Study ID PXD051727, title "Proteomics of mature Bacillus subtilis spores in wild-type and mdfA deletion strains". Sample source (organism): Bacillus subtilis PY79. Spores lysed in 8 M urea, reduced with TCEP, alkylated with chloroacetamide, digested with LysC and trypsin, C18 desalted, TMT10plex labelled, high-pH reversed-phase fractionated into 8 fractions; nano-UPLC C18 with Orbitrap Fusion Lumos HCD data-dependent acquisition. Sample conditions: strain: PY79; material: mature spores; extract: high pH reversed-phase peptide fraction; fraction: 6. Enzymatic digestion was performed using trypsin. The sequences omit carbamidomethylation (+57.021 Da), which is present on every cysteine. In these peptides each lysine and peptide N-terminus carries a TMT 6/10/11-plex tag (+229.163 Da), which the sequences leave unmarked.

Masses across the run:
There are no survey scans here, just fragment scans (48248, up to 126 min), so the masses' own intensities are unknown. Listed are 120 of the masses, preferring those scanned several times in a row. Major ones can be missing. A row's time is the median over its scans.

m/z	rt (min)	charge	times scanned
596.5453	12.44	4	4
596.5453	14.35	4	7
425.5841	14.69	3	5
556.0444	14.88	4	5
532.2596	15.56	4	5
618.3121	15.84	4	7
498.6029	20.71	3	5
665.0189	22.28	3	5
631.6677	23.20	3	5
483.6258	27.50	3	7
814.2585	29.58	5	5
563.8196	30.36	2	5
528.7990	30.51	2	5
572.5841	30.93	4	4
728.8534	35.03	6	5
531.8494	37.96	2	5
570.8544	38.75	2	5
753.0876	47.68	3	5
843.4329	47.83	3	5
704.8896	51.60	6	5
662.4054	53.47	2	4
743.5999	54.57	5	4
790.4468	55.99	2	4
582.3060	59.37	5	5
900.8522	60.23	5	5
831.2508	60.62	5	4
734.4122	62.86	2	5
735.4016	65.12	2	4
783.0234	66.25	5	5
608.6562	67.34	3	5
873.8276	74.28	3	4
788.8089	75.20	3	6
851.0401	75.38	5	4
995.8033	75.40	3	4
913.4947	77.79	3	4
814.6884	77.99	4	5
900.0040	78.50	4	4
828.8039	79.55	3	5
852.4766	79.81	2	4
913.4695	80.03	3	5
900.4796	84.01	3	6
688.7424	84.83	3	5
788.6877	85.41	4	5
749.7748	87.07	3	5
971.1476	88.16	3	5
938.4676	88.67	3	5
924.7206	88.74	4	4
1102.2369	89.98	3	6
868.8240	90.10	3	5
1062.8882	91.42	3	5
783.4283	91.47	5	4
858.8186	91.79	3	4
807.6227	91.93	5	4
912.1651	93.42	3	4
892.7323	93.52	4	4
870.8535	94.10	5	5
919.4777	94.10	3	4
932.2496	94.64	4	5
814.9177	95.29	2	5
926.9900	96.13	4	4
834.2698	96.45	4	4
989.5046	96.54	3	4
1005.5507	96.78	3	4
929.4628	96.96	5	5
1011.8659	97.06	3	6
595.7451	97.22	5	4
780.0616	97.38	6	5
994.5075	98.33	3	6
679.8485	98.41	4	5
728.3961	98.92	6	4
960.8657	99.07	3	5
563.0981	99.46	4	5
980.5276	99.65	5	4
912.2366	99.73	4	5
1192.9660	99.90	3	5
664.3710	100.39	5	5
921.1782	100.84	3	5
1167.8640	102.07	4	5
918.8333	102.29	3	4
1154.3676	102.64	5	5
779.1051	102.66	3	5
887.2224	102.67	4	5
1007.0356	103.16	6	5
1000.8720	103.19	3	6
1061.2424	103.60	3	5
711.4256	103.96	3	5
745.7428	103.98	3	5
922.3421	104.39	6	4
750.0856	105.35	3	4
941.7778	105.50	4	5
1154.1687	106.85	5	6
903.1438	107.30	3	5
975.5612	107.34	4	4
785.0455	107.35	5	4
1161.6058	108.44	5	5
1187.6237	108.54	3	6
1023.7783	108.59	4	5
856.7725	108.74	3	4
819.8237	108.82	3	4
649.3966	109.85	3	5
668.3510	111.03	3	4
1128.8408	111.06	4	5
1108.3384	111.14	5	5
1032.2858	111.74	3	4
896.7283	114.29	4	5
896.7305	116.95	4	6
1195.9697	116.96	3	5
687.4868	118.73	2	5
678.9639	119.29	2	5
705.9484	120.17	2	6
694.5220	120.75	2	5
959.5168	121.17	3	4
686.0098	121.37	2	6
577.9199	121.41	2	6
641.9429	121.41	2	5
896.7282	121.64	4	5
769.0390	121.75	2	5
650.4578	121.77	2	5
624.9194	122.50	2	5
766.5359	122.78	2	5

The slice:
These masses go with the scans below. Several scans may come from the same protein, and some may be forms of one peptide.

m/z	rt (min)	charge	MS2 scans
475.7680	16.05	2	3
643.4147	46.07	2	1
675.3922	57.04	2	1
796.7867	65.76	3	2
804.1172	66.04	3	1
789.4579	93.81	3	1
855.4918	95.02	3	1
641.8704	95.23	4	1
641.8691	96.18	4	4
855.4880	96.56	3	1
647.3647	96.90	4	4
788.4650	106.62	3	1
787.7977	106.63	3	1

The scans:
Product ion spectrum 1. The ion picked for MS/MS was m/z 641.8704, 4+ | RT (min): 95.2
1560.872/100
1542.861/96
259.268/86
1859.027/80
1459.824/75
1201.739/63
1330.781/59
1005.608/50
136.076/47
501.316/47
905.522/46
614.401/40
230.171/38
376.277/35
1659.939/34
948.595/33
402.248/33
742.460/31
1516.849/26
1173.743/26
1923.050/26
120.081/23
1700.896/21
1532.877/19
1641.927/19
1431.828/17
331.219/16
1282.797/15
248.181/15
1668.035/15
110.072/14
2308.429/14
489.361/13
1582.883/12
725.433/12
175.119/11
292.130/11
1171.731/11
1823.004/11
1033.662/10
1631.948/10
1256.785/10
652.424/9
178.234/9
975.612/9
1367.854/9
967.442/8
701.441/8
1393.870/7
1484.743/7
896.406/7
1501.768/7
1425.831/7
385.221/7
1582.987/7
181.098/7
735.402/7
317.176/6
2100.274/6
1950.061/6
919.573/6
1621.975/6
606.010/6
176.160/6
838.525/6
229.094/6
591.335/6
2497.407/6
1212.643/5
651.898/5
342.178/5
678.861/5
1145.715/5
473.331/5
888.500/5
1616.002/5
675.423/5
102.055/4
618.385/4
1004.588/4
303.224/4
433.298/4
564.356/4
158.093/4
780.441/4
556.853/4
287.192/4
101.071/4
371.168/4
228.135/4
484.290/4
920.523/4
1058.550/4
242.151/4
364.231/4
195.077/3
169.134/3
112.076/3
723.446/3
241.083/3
Assigned peaks:
mz,ion
175.119,y1 +R
402.248,y4 +GGL
501.316,y5 +V
614.401,y6 +L
742.460,y7 +Q
905.522,y8 +Y
1004.588,y9 +V
331.219,b1 +T
591.335,b3 +PY
948.595,b4 +K
1005.608,b5 +G
1201.739,b7 +PV
1330.781,b8 +E
1459.824,b9 +E
1560.872,b10 +T
1659.939,b11 +V
1823.004,b12 +Y
158.093,y1-NH3
385.221,y4-NH3
484.290,y5-NH3
725.433,y7-NH3
888.500,y8-NH3
1542.861,b10-H2O
1641.927,b11-H2O
303.224,a1
1173.743,a7
1431.828,a9
1532.877,a10
1631.948,a11
228.135,internal-GGL
242.151,internal-QL
292.130,internal-YQ
618.385,internal-PYK
101.071,imm. Q
102.055,imm. E
136.076,imm. Y
230.171,tag ion
Proposed peptide: TPYKGPVEETVYQLVGGLR (99%)
From: Inosine-5'-monophosphate dehydrogenase (guaB, P21879)

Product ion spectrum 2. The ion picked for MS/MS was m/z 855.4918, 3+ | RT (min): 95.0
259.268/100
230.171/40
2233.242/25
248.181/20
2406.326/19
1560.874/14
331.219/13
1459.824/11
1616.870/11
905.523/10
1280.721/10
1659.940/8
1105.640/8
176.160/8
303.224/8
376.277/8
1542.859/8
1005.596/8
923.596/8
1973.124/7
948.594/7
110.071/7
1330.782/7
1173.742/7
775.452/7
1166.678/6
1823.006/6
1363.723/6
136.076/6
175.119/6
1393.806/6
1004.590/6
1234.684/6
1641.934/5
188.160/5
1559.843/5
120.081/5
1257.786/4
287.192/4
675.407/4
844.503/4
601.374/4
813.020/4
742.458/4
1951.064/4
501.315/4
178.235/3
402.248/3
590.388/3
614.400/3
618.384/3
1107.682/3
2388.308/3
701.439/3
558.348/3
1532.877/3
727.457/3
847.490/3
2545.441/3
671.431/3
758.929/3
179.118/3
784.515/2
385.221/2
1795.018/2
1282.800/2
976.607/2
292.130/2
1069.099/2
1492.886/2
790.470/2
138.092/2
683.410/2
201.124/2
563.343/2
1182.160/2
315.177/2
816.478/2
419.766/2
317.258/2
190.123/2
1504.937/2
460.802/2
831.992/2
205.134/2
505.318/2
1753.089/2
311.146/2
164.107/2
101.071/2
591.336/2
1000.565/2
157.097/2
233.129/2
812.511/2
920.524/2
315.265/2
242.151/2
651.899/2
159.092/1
The same neutral mass as scan 1, in a different charge state and at about the same time. Shared peaks include that scan's b12, y1, y4, y5, y6, y7, y8 and y9.
Assigned peaks:
mz,ion
175.119,y1 +R
402.248,y4 +GGL
501.315,y5 +V
614.400,y6 +L
742.458,y7 +Q
905.523,y8 +Y
1004.590,y9 +V
1105.640,y10 +T
1234.684,y11 +E
1363.723,y12 +E
1559.843,y14 +PV
1616.870,y15 +G
1069.099,y17++ +YK
331.219,b1 +T
591.336,b3 +PY
948.594,b4 +K
601.374,b7++ +GPV
1330.782,b8 +E
1459.824,b9 +E
1560.874,b10 +T
1659.940,b11 +V
1823.006,b12 +Y
1951.064,b13 +Q
385.221,y4-NH3
1542.859,b10-H2O
1641.934,b11-H2O
303.224,a1
563.343,a3
1532.877,a10
1795.018,a12
618.384,internal-PYK
675.407,internal-PYKG
101.071,imm. Q
136.076,imm. Y
230.171,tag ion
Proposed peptide: TPYKGPVEETVYQLVGGLR (99%)
From: Inosine-5'-monophosphate dehydrogenase (guaB, P21879)
Apparently also in the isolation window: NITILPFSAENIKPGM[Oxidation]TVIAGNAFPDTHPEIEK [z=5] - y1 376.277, y2 505.318, b3 558.348, b4 671.431, b5 784.515, y5 844.503

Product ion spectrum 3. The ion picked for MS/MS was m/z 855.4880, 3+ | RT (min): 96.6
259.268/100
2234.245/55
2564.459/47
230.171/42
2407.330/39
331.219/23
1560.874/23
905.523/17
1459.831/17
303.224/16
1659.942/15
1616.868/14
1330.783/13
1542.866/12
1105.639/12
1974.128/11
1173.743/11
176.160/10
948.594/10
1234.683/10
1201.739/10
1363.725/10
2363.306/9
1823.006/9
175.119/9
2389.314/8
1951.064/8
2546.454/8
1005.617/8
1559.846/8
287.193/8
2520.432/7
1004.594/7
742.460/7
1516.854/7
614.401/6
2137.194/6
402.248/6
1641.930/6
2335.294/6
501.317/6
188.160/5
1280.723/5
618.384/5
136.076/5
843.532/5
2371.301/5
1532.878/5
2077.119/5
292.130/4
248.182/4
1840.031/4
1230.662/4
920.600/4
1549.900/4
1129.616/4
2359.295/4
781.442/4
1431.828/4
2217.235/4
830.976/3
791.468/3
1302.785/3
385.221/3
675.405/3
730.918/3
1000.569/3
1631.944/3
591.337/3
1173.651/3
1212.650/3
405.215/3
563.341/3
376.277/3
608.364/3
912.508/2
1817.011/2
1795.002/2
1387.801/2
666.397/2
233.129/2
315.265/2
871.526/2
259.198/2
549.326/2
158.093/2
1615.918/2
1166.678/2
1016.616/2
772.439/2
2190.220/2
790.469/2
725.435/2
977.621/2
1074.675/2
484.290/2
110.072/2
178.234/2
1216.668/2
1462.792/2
The same neutral mass as scan 1, at another charge. Recurring here: scan 1's b12, y1, y4, y5, y6, y7, y8 and y9.
Assigned peaks:
mz,ion
175.119,y1 +R
402.248,y4 +GGL
501.317,y5 +V
614.401,y6 +L
742.460,y7 +Q
905.523,y8 +Y
1004.594,y9 +V
1105.639,y10 +T
1234.683,y11 +E
1363.725,y12 +E
1462.792,y13 +V
1559.846,y14 +P
1616.868,y15 +G
1974.128,y16 +K
2137.194,y17 +Y
2234.245,y18 +P
331.219,b1 +T
591.337,b3 +PY
948.594,b4 +K
1005.617,b5 +G
1201.739,b7 +PV
1330.783,b8 +E
1459.831,b9 +E
1560.874,b10 +T
1659.942,b11 +V
1823.006,b12 +Y
1951.064,b13 +Q
158.093,y1-NH3
385.221,y4-NH3
484.290,y5-NH3
725.435,y7-NH3
1216.668,y11-H2O
2217.235,y18-NH3
1542.866,b10-H2O
1641.930,b11-H2O
303.224,a1
563.341,a3
920.600,a4
977.621,a5
1173.743,a7
1302.785,a8
1431.828,a9
1532.878,a10
1631.944,a11
1795.002,a12
2564.459,parent
292.130,internal-YQ
405.215,internal-YQL
618.384,internal-PYK
675.405,internal-PYKG
871.526,internal-PYKGPV
136.076,imm. Y
230.171,tag ion
Proposed peptide: TPYKGPVEETVYQLVGGLR (99%)
From: Inosine-5'-monophosphate dehydrogenase (guaB, P21879)

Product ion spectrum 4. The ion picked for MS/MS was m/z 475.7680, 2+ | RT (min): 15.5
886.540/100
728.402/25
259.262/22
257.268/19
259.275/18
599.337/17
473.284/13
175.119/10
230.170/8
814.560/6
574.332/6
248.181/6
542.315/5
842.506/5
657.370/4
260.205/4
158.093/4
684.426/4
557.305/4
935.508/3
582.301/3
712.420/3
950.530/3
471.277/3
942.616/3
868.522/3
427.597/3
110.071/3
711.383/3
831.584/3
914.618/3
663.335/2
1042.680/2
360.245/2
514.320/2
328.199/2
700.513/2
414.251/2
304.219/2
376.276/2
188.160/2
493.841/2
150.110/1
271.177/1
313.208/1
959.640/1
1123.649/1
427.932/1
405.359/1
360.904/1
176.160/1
Assigned peaks:
mz,ion
175.119,y1 +R
473.284,y5
574.332,y6 +T
663.335,b5
158.093,y1-NH3
271.177,y2-NH3
328.199,y3-NH3
557.305,y6-NH3
471.277,b3-CH4SO
542.315,b4-CH4SO
599.337,b5-CH4SO
712.420,b6-CH4SO
950.530,parent
230.170,tag ion
Proposed peptide: M[Oxidation]TGAGLR (90%)
From: Inosine-5'-monophosphate dehydrogenase (guaB, P21879)

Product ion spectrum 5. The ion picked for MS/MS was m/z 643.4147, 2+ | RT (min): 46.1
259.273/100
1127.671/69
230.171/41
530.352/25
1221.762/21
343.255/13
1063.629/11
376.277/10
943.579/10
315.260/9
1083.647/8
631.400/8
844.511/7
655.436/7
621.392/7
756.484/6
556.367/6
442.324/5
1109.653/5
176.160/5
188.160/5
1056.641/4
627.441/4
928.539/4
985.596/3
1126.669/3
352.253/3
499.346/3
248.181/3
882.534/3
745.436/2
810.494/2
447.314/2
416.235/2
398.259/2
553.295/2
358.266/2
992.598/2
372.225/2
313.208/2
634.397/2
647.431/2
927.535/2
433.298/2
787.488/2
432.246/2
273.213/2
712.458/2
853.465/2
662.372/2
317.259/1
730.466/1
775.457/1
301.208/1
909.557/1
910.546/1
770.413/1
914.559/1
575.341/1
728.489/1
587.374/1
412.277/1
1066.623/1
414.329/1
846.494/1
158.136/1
Assigned peaks:
mz,ion
376.277,y1 +K
433.298,y2 +G
530.352,y3 +P
787.488,y6 +VSA
301.208,b1 +A
499.346,b3 +VV
756.484,b6 +VSA
358.266,y1-H2O
273.213,a1
728.489,a6
230.171,tag ion
Proposed peptide: AVVVSAPGK (50%); something unlisted (50%)
From: Aspartokinase 3 (yclM, P94417), if the peptide is right

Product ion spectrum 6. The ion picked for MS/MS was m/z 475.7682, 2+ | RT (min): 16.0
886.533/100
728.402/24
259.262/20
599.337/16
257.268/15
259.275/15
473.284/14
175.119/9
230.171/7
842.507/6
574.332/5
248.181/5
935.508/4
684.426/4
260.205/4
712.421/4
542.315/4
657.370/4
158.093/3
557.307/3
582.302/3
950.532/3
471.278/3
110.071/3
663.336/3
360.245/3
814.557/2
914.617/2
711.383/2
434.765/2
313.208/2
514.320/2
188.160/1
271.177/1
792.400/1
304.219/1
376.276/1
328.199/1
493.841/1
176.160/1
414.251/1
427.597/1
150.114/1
The same precursor as scan 4. Shared peaks include that scan's b5, y1, y5 and y6.
Assigned peaks:
mz,ion
175.119,y1 +R
473.284,y5
574.332,y6 +T
663.336,b5
158.093,y1-NH3
271.177,y2-NH3
328.199,y3-NH3
557.307,y6-NH3
471.278,b3-CH4SO
542.315,b4-CH4SO
599.337,b5-CH4SO
712.421,b6-CH4SO
950.532,parent
230.171,tag ion
Proposed peptide: M[Oxidation]TGAGLR (90%)
From: Inosine-5'-monophosphate dehydrogenase (guaB, P21879)

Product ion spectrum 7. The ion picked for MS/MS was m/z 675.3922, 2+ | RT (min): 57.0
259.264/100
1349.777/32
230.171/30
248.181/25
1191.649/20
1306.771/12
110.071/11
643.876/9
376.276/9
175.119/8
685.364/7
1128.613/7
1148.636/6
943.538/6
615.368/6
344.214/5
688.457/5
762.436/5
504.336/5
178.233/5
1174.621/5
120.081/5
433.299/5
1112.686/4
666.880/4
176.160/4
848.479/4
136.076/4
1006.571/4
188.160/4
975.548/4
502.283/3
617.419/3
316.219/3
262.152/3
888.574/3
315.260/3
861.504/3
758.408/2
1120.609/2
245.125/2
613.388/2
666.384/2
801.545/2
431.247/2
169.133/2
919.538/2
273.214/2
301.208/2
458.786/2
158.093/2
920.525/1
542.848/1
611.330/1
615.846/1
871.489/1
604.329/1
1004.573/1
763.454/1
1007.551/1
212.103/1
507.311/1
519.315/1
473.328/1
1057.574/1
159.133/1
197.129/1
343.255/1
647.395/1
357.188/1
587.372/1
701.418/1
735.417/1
Assigned peaks:
mz,ion
175.119,y1 +R
262.152,y2 +S
735.417,y6
919.538,y8 +AI
1006.571,y9 +S
344.214,b1 +N
431.247,b2 +S
502.283,b3 +A
615.368,b4 +I
762.436,b5 +F
861.504,b6 +V
975.548,b7 +N
158.093,y1-NH3
245.125,y2-NH3
316.219,a1
587.372,a4
666.384,parent-H2O++
666.880,parent-NH3++
1349.777,parent
120.081,imm. F
230.171,tag ion
Proposed peptide: NSAIFVNISR (90%)
From: Probable 2-ketogluconate reductase (yvcT, O32264)

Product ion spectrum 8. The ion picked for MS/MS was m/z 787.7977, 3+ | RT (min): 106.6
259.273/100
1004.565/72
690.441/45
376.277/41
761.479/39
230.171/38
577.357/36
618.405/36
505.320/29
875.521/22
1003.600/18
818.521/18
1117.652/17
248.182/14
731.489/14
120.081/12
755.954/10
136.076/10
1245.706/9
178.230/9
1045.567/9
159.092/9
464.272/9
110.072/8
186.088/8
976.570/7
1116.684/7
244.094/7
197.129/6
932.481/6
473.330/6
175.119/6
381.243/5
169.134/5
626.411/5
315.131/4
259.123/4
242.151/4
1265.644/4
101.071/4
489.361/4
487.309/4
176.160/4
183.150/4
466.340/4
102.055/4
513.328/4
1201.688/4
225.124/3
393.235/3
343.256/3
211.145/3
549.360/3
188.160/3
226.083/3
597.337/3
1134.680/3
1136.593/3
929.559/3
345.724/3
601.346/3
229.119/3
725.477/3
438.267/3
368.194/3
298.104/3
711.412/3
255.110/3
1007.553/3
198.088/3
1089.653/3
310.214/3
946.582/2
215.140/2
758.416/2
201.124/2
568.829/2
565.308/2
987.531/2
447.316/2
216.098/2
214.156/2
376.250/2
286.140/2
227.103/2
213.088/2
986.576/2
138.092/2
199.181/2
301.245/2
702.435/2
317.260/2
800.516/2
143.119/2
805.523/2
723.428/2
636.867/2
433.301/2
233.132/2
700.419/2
Assigned peaks:
mz,ion
376.277,y1 +K
505.320,y2 +E
618.405,y3 +I
731.489,y4 +I
818.521,y5 +S
946.582,y6 +Q
1003.600,y7 +G
1116.684,y8 +L
393.235,b1 +Y
464.272,b2 +A
577.357,b3 +L
690.441,b4 +I
761.479,b5 +A
875.521,b6 +N
1004.565,b7 +E
1117.652,b8 +L
1245.706,b9 +Q
487.309,y2-H2O
800.516,y5-H2O
929.559,y6-NH3
986.576,y7-NH3
976.570,y16-NH3++
987.531,b7-NH3
549.360,a3
1089.653,a8
186.088,internal-AN
198.088,internal-QS-H2O
201.124,internal-SI
214.156,internal-LQ-CO
216.098,internal-QS
226.083,internal-NE-H2O
242.151,internal-LQ
244.094,internal-NE
315.131,internal-ANE
101.071,imm. Q
102.055,imm. E
136.076,imm. Y
230.171,tag ion
Proposed peptide: YALIANELQLGQSIIEK (99%)
From: Aspartokinase 3 (yclM, P94417)

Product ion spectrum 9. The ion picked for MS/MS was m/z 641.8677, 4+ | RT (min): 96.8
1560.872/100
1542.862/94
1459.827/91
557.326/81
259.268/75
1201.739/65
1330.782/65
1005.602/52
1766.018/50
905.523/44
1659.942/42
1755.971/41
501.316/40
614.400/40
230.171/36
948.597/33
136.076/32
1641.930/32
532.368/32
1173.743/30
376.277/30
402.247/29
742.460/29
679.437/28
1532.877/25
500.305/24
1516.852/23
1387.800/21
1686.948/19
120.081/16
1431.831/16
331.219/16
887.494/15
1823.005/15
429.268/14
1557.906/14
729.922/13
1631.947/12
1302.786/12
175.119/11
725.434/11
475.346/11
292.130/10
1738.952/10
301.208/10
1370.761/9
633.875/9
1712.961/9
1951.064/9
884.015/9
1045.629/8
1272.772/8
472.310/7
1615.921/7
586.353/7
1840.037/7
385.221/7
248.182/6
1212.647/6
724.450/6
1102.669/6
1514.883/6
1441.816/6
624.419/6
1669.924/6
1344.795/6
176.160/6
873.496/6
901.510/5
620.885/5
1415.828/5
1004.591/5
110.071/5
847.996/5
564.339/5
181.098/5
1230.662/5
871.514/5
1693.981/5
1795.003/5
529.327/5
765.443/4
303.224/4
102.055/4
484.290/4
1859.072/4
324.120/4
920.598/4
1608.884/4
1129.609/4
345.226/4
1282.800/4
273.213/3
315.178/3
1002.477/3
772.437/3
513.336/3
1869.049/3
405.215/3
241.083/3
Same neutral mass as scan 3, at another charge and at about the same time. Recurring here: that scan's b13, y1, y4, y5, y6, y7, y8 and y9.
Assigned peaks:
mz,ion
175.119,y1 +R
345.226,y3 +GL
402.247,y4 +G
501.316,y5 +V
614.400,y6 +L
742.460,y7 +Q
905.523,y8 +Y
1004.591,y9 +V
331.219,b1 +T
948.597,b4 +PYK
1102.669,b6 +GP
1201.739,b7 +V
1330.782,b8 +E
1459.827,b9 +E
1560.872,b10 +T
1659.942,b11 +V
1823.005,b12 +Y
1951.064,b13 +Q
385.221,y4-NH3
484.290,y5-NH3
725.434,y7-NH3
1441.816,b9-H2O
1542.862,b10-H2O
1641.930,b11-H2O
303.224,a1
920.598,a4
1173.743,a7
1302.786,a8
1431.831,a9
1532.877,a10
1631.947,a11
1795.003,a12
292.130,internal-YQ
405.215,internal-YQL
102.055,imm. E
136.076,imm. Y
230.171,tag ion
Proposed peptide: TPYKGPVEETVYQLVGGLR (99%)
From: Inosine-5'-monophosphate dehydrogenase (guaB, P21879)

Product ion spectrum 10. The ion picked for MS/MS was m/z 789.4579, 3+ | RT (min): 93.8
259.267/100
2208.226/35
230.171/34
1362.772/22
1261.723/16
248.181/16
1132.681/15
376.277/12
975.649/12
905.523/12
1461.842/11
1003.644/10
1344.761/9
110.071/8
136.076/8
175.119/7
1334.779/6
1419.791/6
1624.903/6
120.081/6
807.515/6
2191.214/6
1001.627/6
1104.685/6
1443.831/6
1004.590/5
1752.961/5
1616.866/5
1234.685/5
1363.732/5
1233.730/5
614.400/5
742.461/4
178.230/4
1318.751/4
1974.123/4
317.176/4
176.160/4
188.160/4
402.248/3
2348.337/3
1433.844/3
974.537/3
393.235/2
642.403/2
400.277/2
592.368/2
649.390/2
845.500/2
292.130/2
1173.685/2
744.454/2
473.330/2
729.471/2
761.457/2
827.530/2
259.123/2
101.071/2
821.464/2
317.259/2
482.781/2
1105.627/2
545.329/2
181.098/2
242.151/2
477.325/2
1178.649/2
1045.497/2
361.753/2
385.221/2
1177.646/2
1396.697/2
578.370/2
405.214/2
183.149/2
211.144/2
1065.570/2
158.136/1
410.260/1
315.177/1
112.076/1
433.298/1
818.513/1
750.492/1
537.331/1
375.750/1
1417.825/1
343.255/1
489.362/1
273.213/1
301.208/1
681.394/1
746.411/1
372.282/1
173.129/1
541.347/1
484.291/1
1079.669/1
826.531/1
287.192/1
Against scan 9, this peptide measures about 198.09 Da lighter. Shared peaks include that scan's y1, y4, y6, y7, y8 and y9. Shifted by that mass: that scan's b4 to 750.492 (b2 here), b7 to 1003.644 (b5 here), b8 to 1132.681 (b6 here), b9 to 1261.723 (b7 here), b10 to 1362.772 (b8 here).
Assigned peaks:
mz,ion
175.119,y1 +R
402.248,y4 +GGL
614.400,y6 +LV
742.461,y7 +Q
905.523,y8 +Y
1004.590,y9 +V
1234.685,y11 +ET
1363.732,y12 +E
1616.866,y15 +GPV
1974.123,y16 +K
393.235,b1 +Y
750.492,b2 +K
375.750,b2++
807.515,b3 +G
1003.644,b5 +PV
1132.681,b6 +E
1261.723,b7 +E
1362.772,b8 +T
1461.842,b9 +V
1624.903,b10 +Y
1752.961,b11 +Q
385.221,y4-NH3
484.291,y5-NH3
1344.761,b8-H2O
1443.831,b9-H2O
1104.685,a6
1233.730,a7
1334.779,a8
1433.844,a9
405.214,internal-YQL
101.071,imm. Q
136.076,imm. Y
230.171,tag ion
Proposed peptide: YKGPVEETVYQLVGGLR (99%)
From: Inosine-5'-monophosphate dehydrogenase (guaB, P21879)

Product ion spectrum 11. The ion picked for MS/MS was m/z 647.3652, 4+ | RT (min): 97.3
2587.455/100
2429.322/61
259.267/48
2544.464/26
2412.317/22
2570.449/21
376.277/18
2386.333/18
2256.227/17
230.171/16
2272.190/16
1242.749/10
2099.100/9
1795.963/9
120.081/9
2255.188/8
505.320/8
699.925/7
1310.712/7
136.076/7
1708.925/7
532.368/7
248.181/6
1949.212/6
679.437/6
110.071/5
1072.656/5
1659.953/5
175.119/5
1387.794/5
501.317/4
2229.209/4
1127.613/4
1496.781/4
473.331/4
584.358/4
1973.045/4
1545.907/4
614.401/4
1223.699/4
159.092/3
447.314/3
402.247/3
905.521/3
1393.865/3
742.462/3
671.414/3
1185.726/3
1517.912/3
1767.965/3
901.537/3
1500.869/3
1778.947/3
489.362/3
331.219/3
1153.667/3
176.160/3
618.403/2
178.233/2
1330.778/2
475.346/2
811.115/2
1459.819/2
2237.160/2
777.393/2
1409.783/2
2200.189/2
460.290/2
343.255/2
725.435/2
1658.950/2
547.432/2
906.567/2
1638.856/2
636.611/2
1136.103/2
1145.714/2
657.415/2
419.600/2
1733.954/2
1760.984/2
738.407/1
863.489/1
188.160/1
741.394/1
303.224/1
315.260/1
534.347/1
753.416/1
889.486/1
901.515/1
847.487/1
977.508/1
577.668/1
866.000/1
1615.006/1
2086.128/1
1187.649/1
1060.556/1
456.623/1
Assigned peaks: nothing assigned
Proposed peptide: unknown

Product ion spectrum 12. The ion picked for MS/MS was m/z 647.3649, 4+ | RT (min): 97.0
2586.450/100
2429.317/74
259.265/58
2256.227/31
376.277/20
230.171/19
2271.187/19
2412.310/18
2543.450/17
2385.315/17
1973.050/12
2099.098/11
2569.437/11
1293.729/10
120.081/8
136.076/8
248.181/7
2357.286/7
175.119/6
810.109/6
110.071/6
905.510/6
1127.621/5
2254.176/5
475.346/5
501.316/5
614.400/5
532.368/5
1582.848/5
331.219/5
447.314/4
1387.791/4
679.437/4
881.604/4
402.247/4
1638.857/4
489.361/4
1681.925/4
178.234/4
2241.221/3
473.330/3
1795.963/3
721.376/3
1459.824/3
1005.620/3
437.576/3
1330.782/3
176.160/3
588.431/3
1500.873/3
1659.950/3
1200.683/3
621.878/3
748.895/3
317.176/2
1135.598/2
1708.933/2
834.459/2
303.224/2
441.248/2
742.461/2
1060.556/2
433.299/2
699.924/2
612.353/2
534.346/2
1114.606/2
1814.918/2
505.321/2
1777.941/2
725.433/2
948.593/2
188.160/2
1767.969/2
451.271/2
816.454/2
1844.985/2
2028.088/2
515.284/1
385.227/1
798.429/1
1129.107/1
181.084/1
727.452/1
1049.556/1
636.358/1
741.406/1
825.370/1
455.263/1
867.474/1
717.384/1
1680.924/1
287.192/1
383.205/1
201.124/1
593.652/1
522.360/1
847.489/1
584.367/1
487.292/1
Against scan 2, the neutral mass is about 21.98 Da heavier. Shared peaks include scan 2's b1, b4, b8, y1, y4, y5, y6 and y7. Moved by the same mass: scan 2's b10 to 1582.848, b11 to 1681.925, b12 to 1844.985, b13 to 1973.050, y15 to 1638.857.
Assigned peaks:
mz,ion
175.119,y1 +R
402.247,y4 +GGL
501.316,y5 +V
614.400,y6 +L
742.461,y7 +Q
1638.857,y15
2256.227,y18 +PYK
331.219,b1 +T
948.593,b4 +PYK
1005.620,b5 +G
1330.782,b8 +PVE
741.406,b9++ +E[Cation:Na]
1582.848,b10 +T
1681.925,b11 +V
1844.985,b12 +Y
1973.050,b13 +Q
2412.310,b18
725.433,y7-NH3
303.224,a1
1293.729,parent++
2586.450,parent
136.076,imm. Y
230.171,tag ion
Proposed peptide: TPYKGPVEETVYQLVGGLR + a sodium ion in place of a proton (+21.982 Da) (site open) (90%)
From: Inosine-5'-monophosphate dehydrogenase (guaB, P21879)

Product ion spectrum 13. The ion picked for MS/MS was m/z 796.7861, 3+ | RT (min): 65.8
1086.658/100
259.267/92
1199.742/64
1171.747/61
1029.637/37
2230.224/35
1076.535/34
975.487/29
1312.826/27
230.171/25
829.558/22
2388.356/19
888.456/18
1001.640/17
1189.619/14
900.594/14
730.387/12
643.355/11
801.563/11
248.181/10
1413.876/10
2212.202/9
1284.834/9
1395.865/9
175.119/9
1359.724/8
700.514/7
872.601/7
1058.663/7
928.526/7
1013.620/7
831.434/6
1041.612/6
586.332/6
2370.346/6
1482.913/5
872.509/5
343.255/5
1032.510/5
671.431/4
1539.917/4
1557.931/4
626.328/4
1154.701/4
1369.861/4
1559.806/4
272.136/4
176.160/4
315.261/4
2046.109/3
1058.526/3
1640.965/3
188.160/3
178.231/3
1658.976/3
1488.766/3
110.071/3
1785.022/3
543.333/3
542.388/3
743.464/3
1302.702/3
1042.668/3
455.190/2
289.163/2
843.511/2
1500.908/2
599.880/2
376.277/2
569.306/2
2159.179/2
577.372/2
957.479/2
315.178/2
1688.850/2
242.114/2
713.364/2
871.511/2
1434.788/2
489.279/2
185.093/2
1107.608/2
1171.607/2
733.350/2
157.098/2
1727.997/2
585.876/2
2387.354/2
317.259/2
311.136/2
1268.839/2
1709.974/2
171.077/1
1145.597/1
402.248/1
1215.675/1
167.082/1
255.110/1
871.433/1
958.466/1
Assigned peaks:
mz,ion
175.119,y1 +R
289.163,y2 +N
402.248,y3 +I
489.279,y4 +S
586.332,y5 +P
643.355,y6 +G
730.387,y7 +S
831.434,y8 +T
888.456,y9 +G
975.487,y10 +S
1076.535,y11 +T
1189.619,y12 +L
1302.702,y13 +L
1359.724,y14 +G
1488.766,y15 +E
1559.806,y16 +A
1688.850,y17 +E
2046.109,y18 +K
343.255,b1 +L
700.514,b2 +K
829.558,b3 +E
900.594,b4 +A
1029.637,b5 +E
1086.658,b6 +G
1199.742,b7 +L
1312.826,b8 +L
1413.876,b9 +T
1500.908,b10 +S
1557.931,b11 +G
1658.976,b12 +T
272.136,y2-NH3
569.306,y5-NH3
626.328,y6-NH3
713.364,y7-NH3
871.433,y9-NH3
957.479,y10-H2O
958.466,y10-NH3
1058.526,y11-H2O
1171.607,y12-H2O
1395.865,b9-H2O
1539.917,b11-H2O
1640.965,b12-H2O
1727.997,b13-H2O
1785.022,b14-H2O
315.261,a1
801.563,a3
872.601,a4
1001.640,a5
1058.663,a6
1171.747,a7
1284.834,a8
2388.356,parent
157.098,internal-PS-CO
167.082,internal-PS-H2O
185.093,internal-PS
242.114,internal-SGP
230.171,tag ion
Proposed peptide: LKEAEGLLTSGTSGPSINR (99%)
From: Probable 2-ketogluconate reductase (yvcT, O32264)

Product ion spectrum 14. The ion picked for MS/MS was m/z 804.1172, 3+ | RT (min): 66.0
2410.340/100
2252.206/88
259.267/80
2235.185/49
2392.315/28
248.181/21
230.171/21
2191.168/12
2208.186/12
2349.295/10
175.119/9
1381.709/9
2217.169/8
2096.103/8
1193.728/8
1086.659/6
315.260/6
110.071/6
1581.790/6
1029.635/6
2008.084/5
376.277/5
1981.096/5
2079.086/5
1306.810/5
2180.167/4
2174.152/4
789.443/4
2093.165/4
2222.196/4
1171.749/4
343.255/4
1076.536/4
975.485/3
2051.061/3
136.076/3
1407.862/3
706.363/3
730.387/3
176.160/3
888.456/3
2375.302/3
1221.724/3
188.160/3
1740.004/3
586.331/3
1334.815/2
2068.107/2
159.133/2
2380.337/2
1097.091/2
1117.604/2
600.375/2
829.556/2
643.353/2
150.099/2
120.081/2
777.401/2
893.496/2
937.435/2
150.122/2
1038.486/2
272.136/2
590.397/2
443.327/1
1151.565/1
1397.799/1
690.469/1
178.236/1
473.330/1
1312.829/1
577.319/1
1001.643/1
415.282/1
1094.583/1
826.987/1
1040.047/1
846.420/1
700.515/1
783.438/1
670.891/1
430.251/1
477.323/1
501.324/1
Assigned peaks: nothing assigned
Proposed peptide: none found

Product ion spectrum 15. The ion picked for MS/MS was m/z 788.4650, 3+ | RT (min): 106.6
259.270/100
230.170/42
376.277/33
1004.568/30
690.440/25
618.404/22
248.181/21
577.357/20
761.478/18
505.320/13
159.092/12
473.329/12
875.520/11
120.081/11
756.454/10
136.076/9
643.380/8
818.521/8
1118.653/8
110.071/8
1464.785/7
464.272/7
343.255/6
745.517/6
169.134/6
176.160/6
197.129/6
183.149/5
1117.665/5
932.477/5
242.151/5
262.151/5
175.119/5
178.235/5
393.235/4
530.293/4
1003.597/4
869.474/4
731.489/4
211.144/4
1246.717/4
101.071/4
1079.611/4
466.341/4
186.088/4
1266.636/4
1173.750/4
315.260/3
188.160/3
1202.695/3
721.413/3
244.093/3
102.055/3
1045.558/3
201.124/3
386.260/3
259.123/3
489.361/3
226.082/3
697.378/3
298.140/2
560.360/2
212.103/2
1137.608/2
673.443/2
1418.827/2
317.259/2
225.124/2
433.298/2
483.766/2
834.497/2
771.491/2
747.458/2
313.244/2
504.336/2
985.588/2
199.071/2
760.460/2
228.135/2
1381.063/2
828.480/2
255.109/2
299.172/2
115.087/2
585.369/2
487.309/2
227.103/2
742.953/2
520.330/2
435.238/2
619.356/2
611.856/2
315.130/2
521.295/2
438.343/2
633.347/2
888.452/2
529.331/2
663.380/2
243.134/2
Assigned peaks:
mz,ion
376.277,y1 +K
505.320,y2 +E
618.404,y3 +I
731.489,y4 +I
818.521,y5 +S
1003.597,y7 +GQ
393.235,b1 +Y
464.272,b2 +A
577.357,b3 +L
690.440,b4 +I
761.478,b5 +A
875.520,b6 +N
1004.568,b7 +E
487.309,y2-H2O
985.588,y7-H2O
299.172,internal-IAN
315.130,internal-ANE
101.071,imm. Q
102.055,imm. E
136.076,imm. Y
230.170,tag ion
Proposed peptide: YALIANELQLGQSIIEK selected as M+2 (98%)
From: Aspartokinase 3 (yclM, P94417)

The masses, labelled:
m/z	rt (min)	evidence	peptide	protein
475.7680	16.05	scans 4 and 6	M[Oxidation]TGAGLR	guaB
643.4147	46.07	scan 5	AVVVSAPGK (uncertain)	yclM, if the peptide is right
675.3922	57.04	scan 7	NSAIFVNISR	yvcT
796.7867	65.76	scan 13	LKEAEGLLTSGTSGPSINR	yvcT
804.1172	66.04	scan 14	no label	-
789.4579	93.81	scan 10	YKGPVEETVYQLVGGLR	guaB
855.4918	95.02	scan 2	TPYKGPVEETVYQLVGGLR	guaB
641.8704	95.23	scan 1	TPYKGPVEETVYQLVGGLR	guaB
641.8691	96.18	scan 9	TPYKGPVEETVYQLVGGLR	guaB
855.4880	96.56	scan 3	TPYKGPVEETVYQLVGGLR	guaB
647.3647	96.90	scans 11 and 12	TPYKGPVEETVYQLVGGLR and a sodium ion in place of a proton (+21.982 Da), position not fixed by the fragments	guaB
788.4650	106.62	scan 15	YALIANELQLGQSIIEK selected as M+2	yclM
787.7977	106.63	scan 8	YALIANELQLGQSIIEK	yclM

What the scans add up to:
- Scans 1, 2, 3, 4, 6, 9, 10 and 12: 3 peptides of Inosine-5'-monophosphate dehydrogenase (guaB, P21879). These scans cover residues 422-440 and 463-469 of its 488 residues.
- Scans 7 and 13: 2 peptides of Probable 2-ketogluconate reductase (yvcT, O32264). These scans cover residues 43-61 and 231-240 of its 325 residues.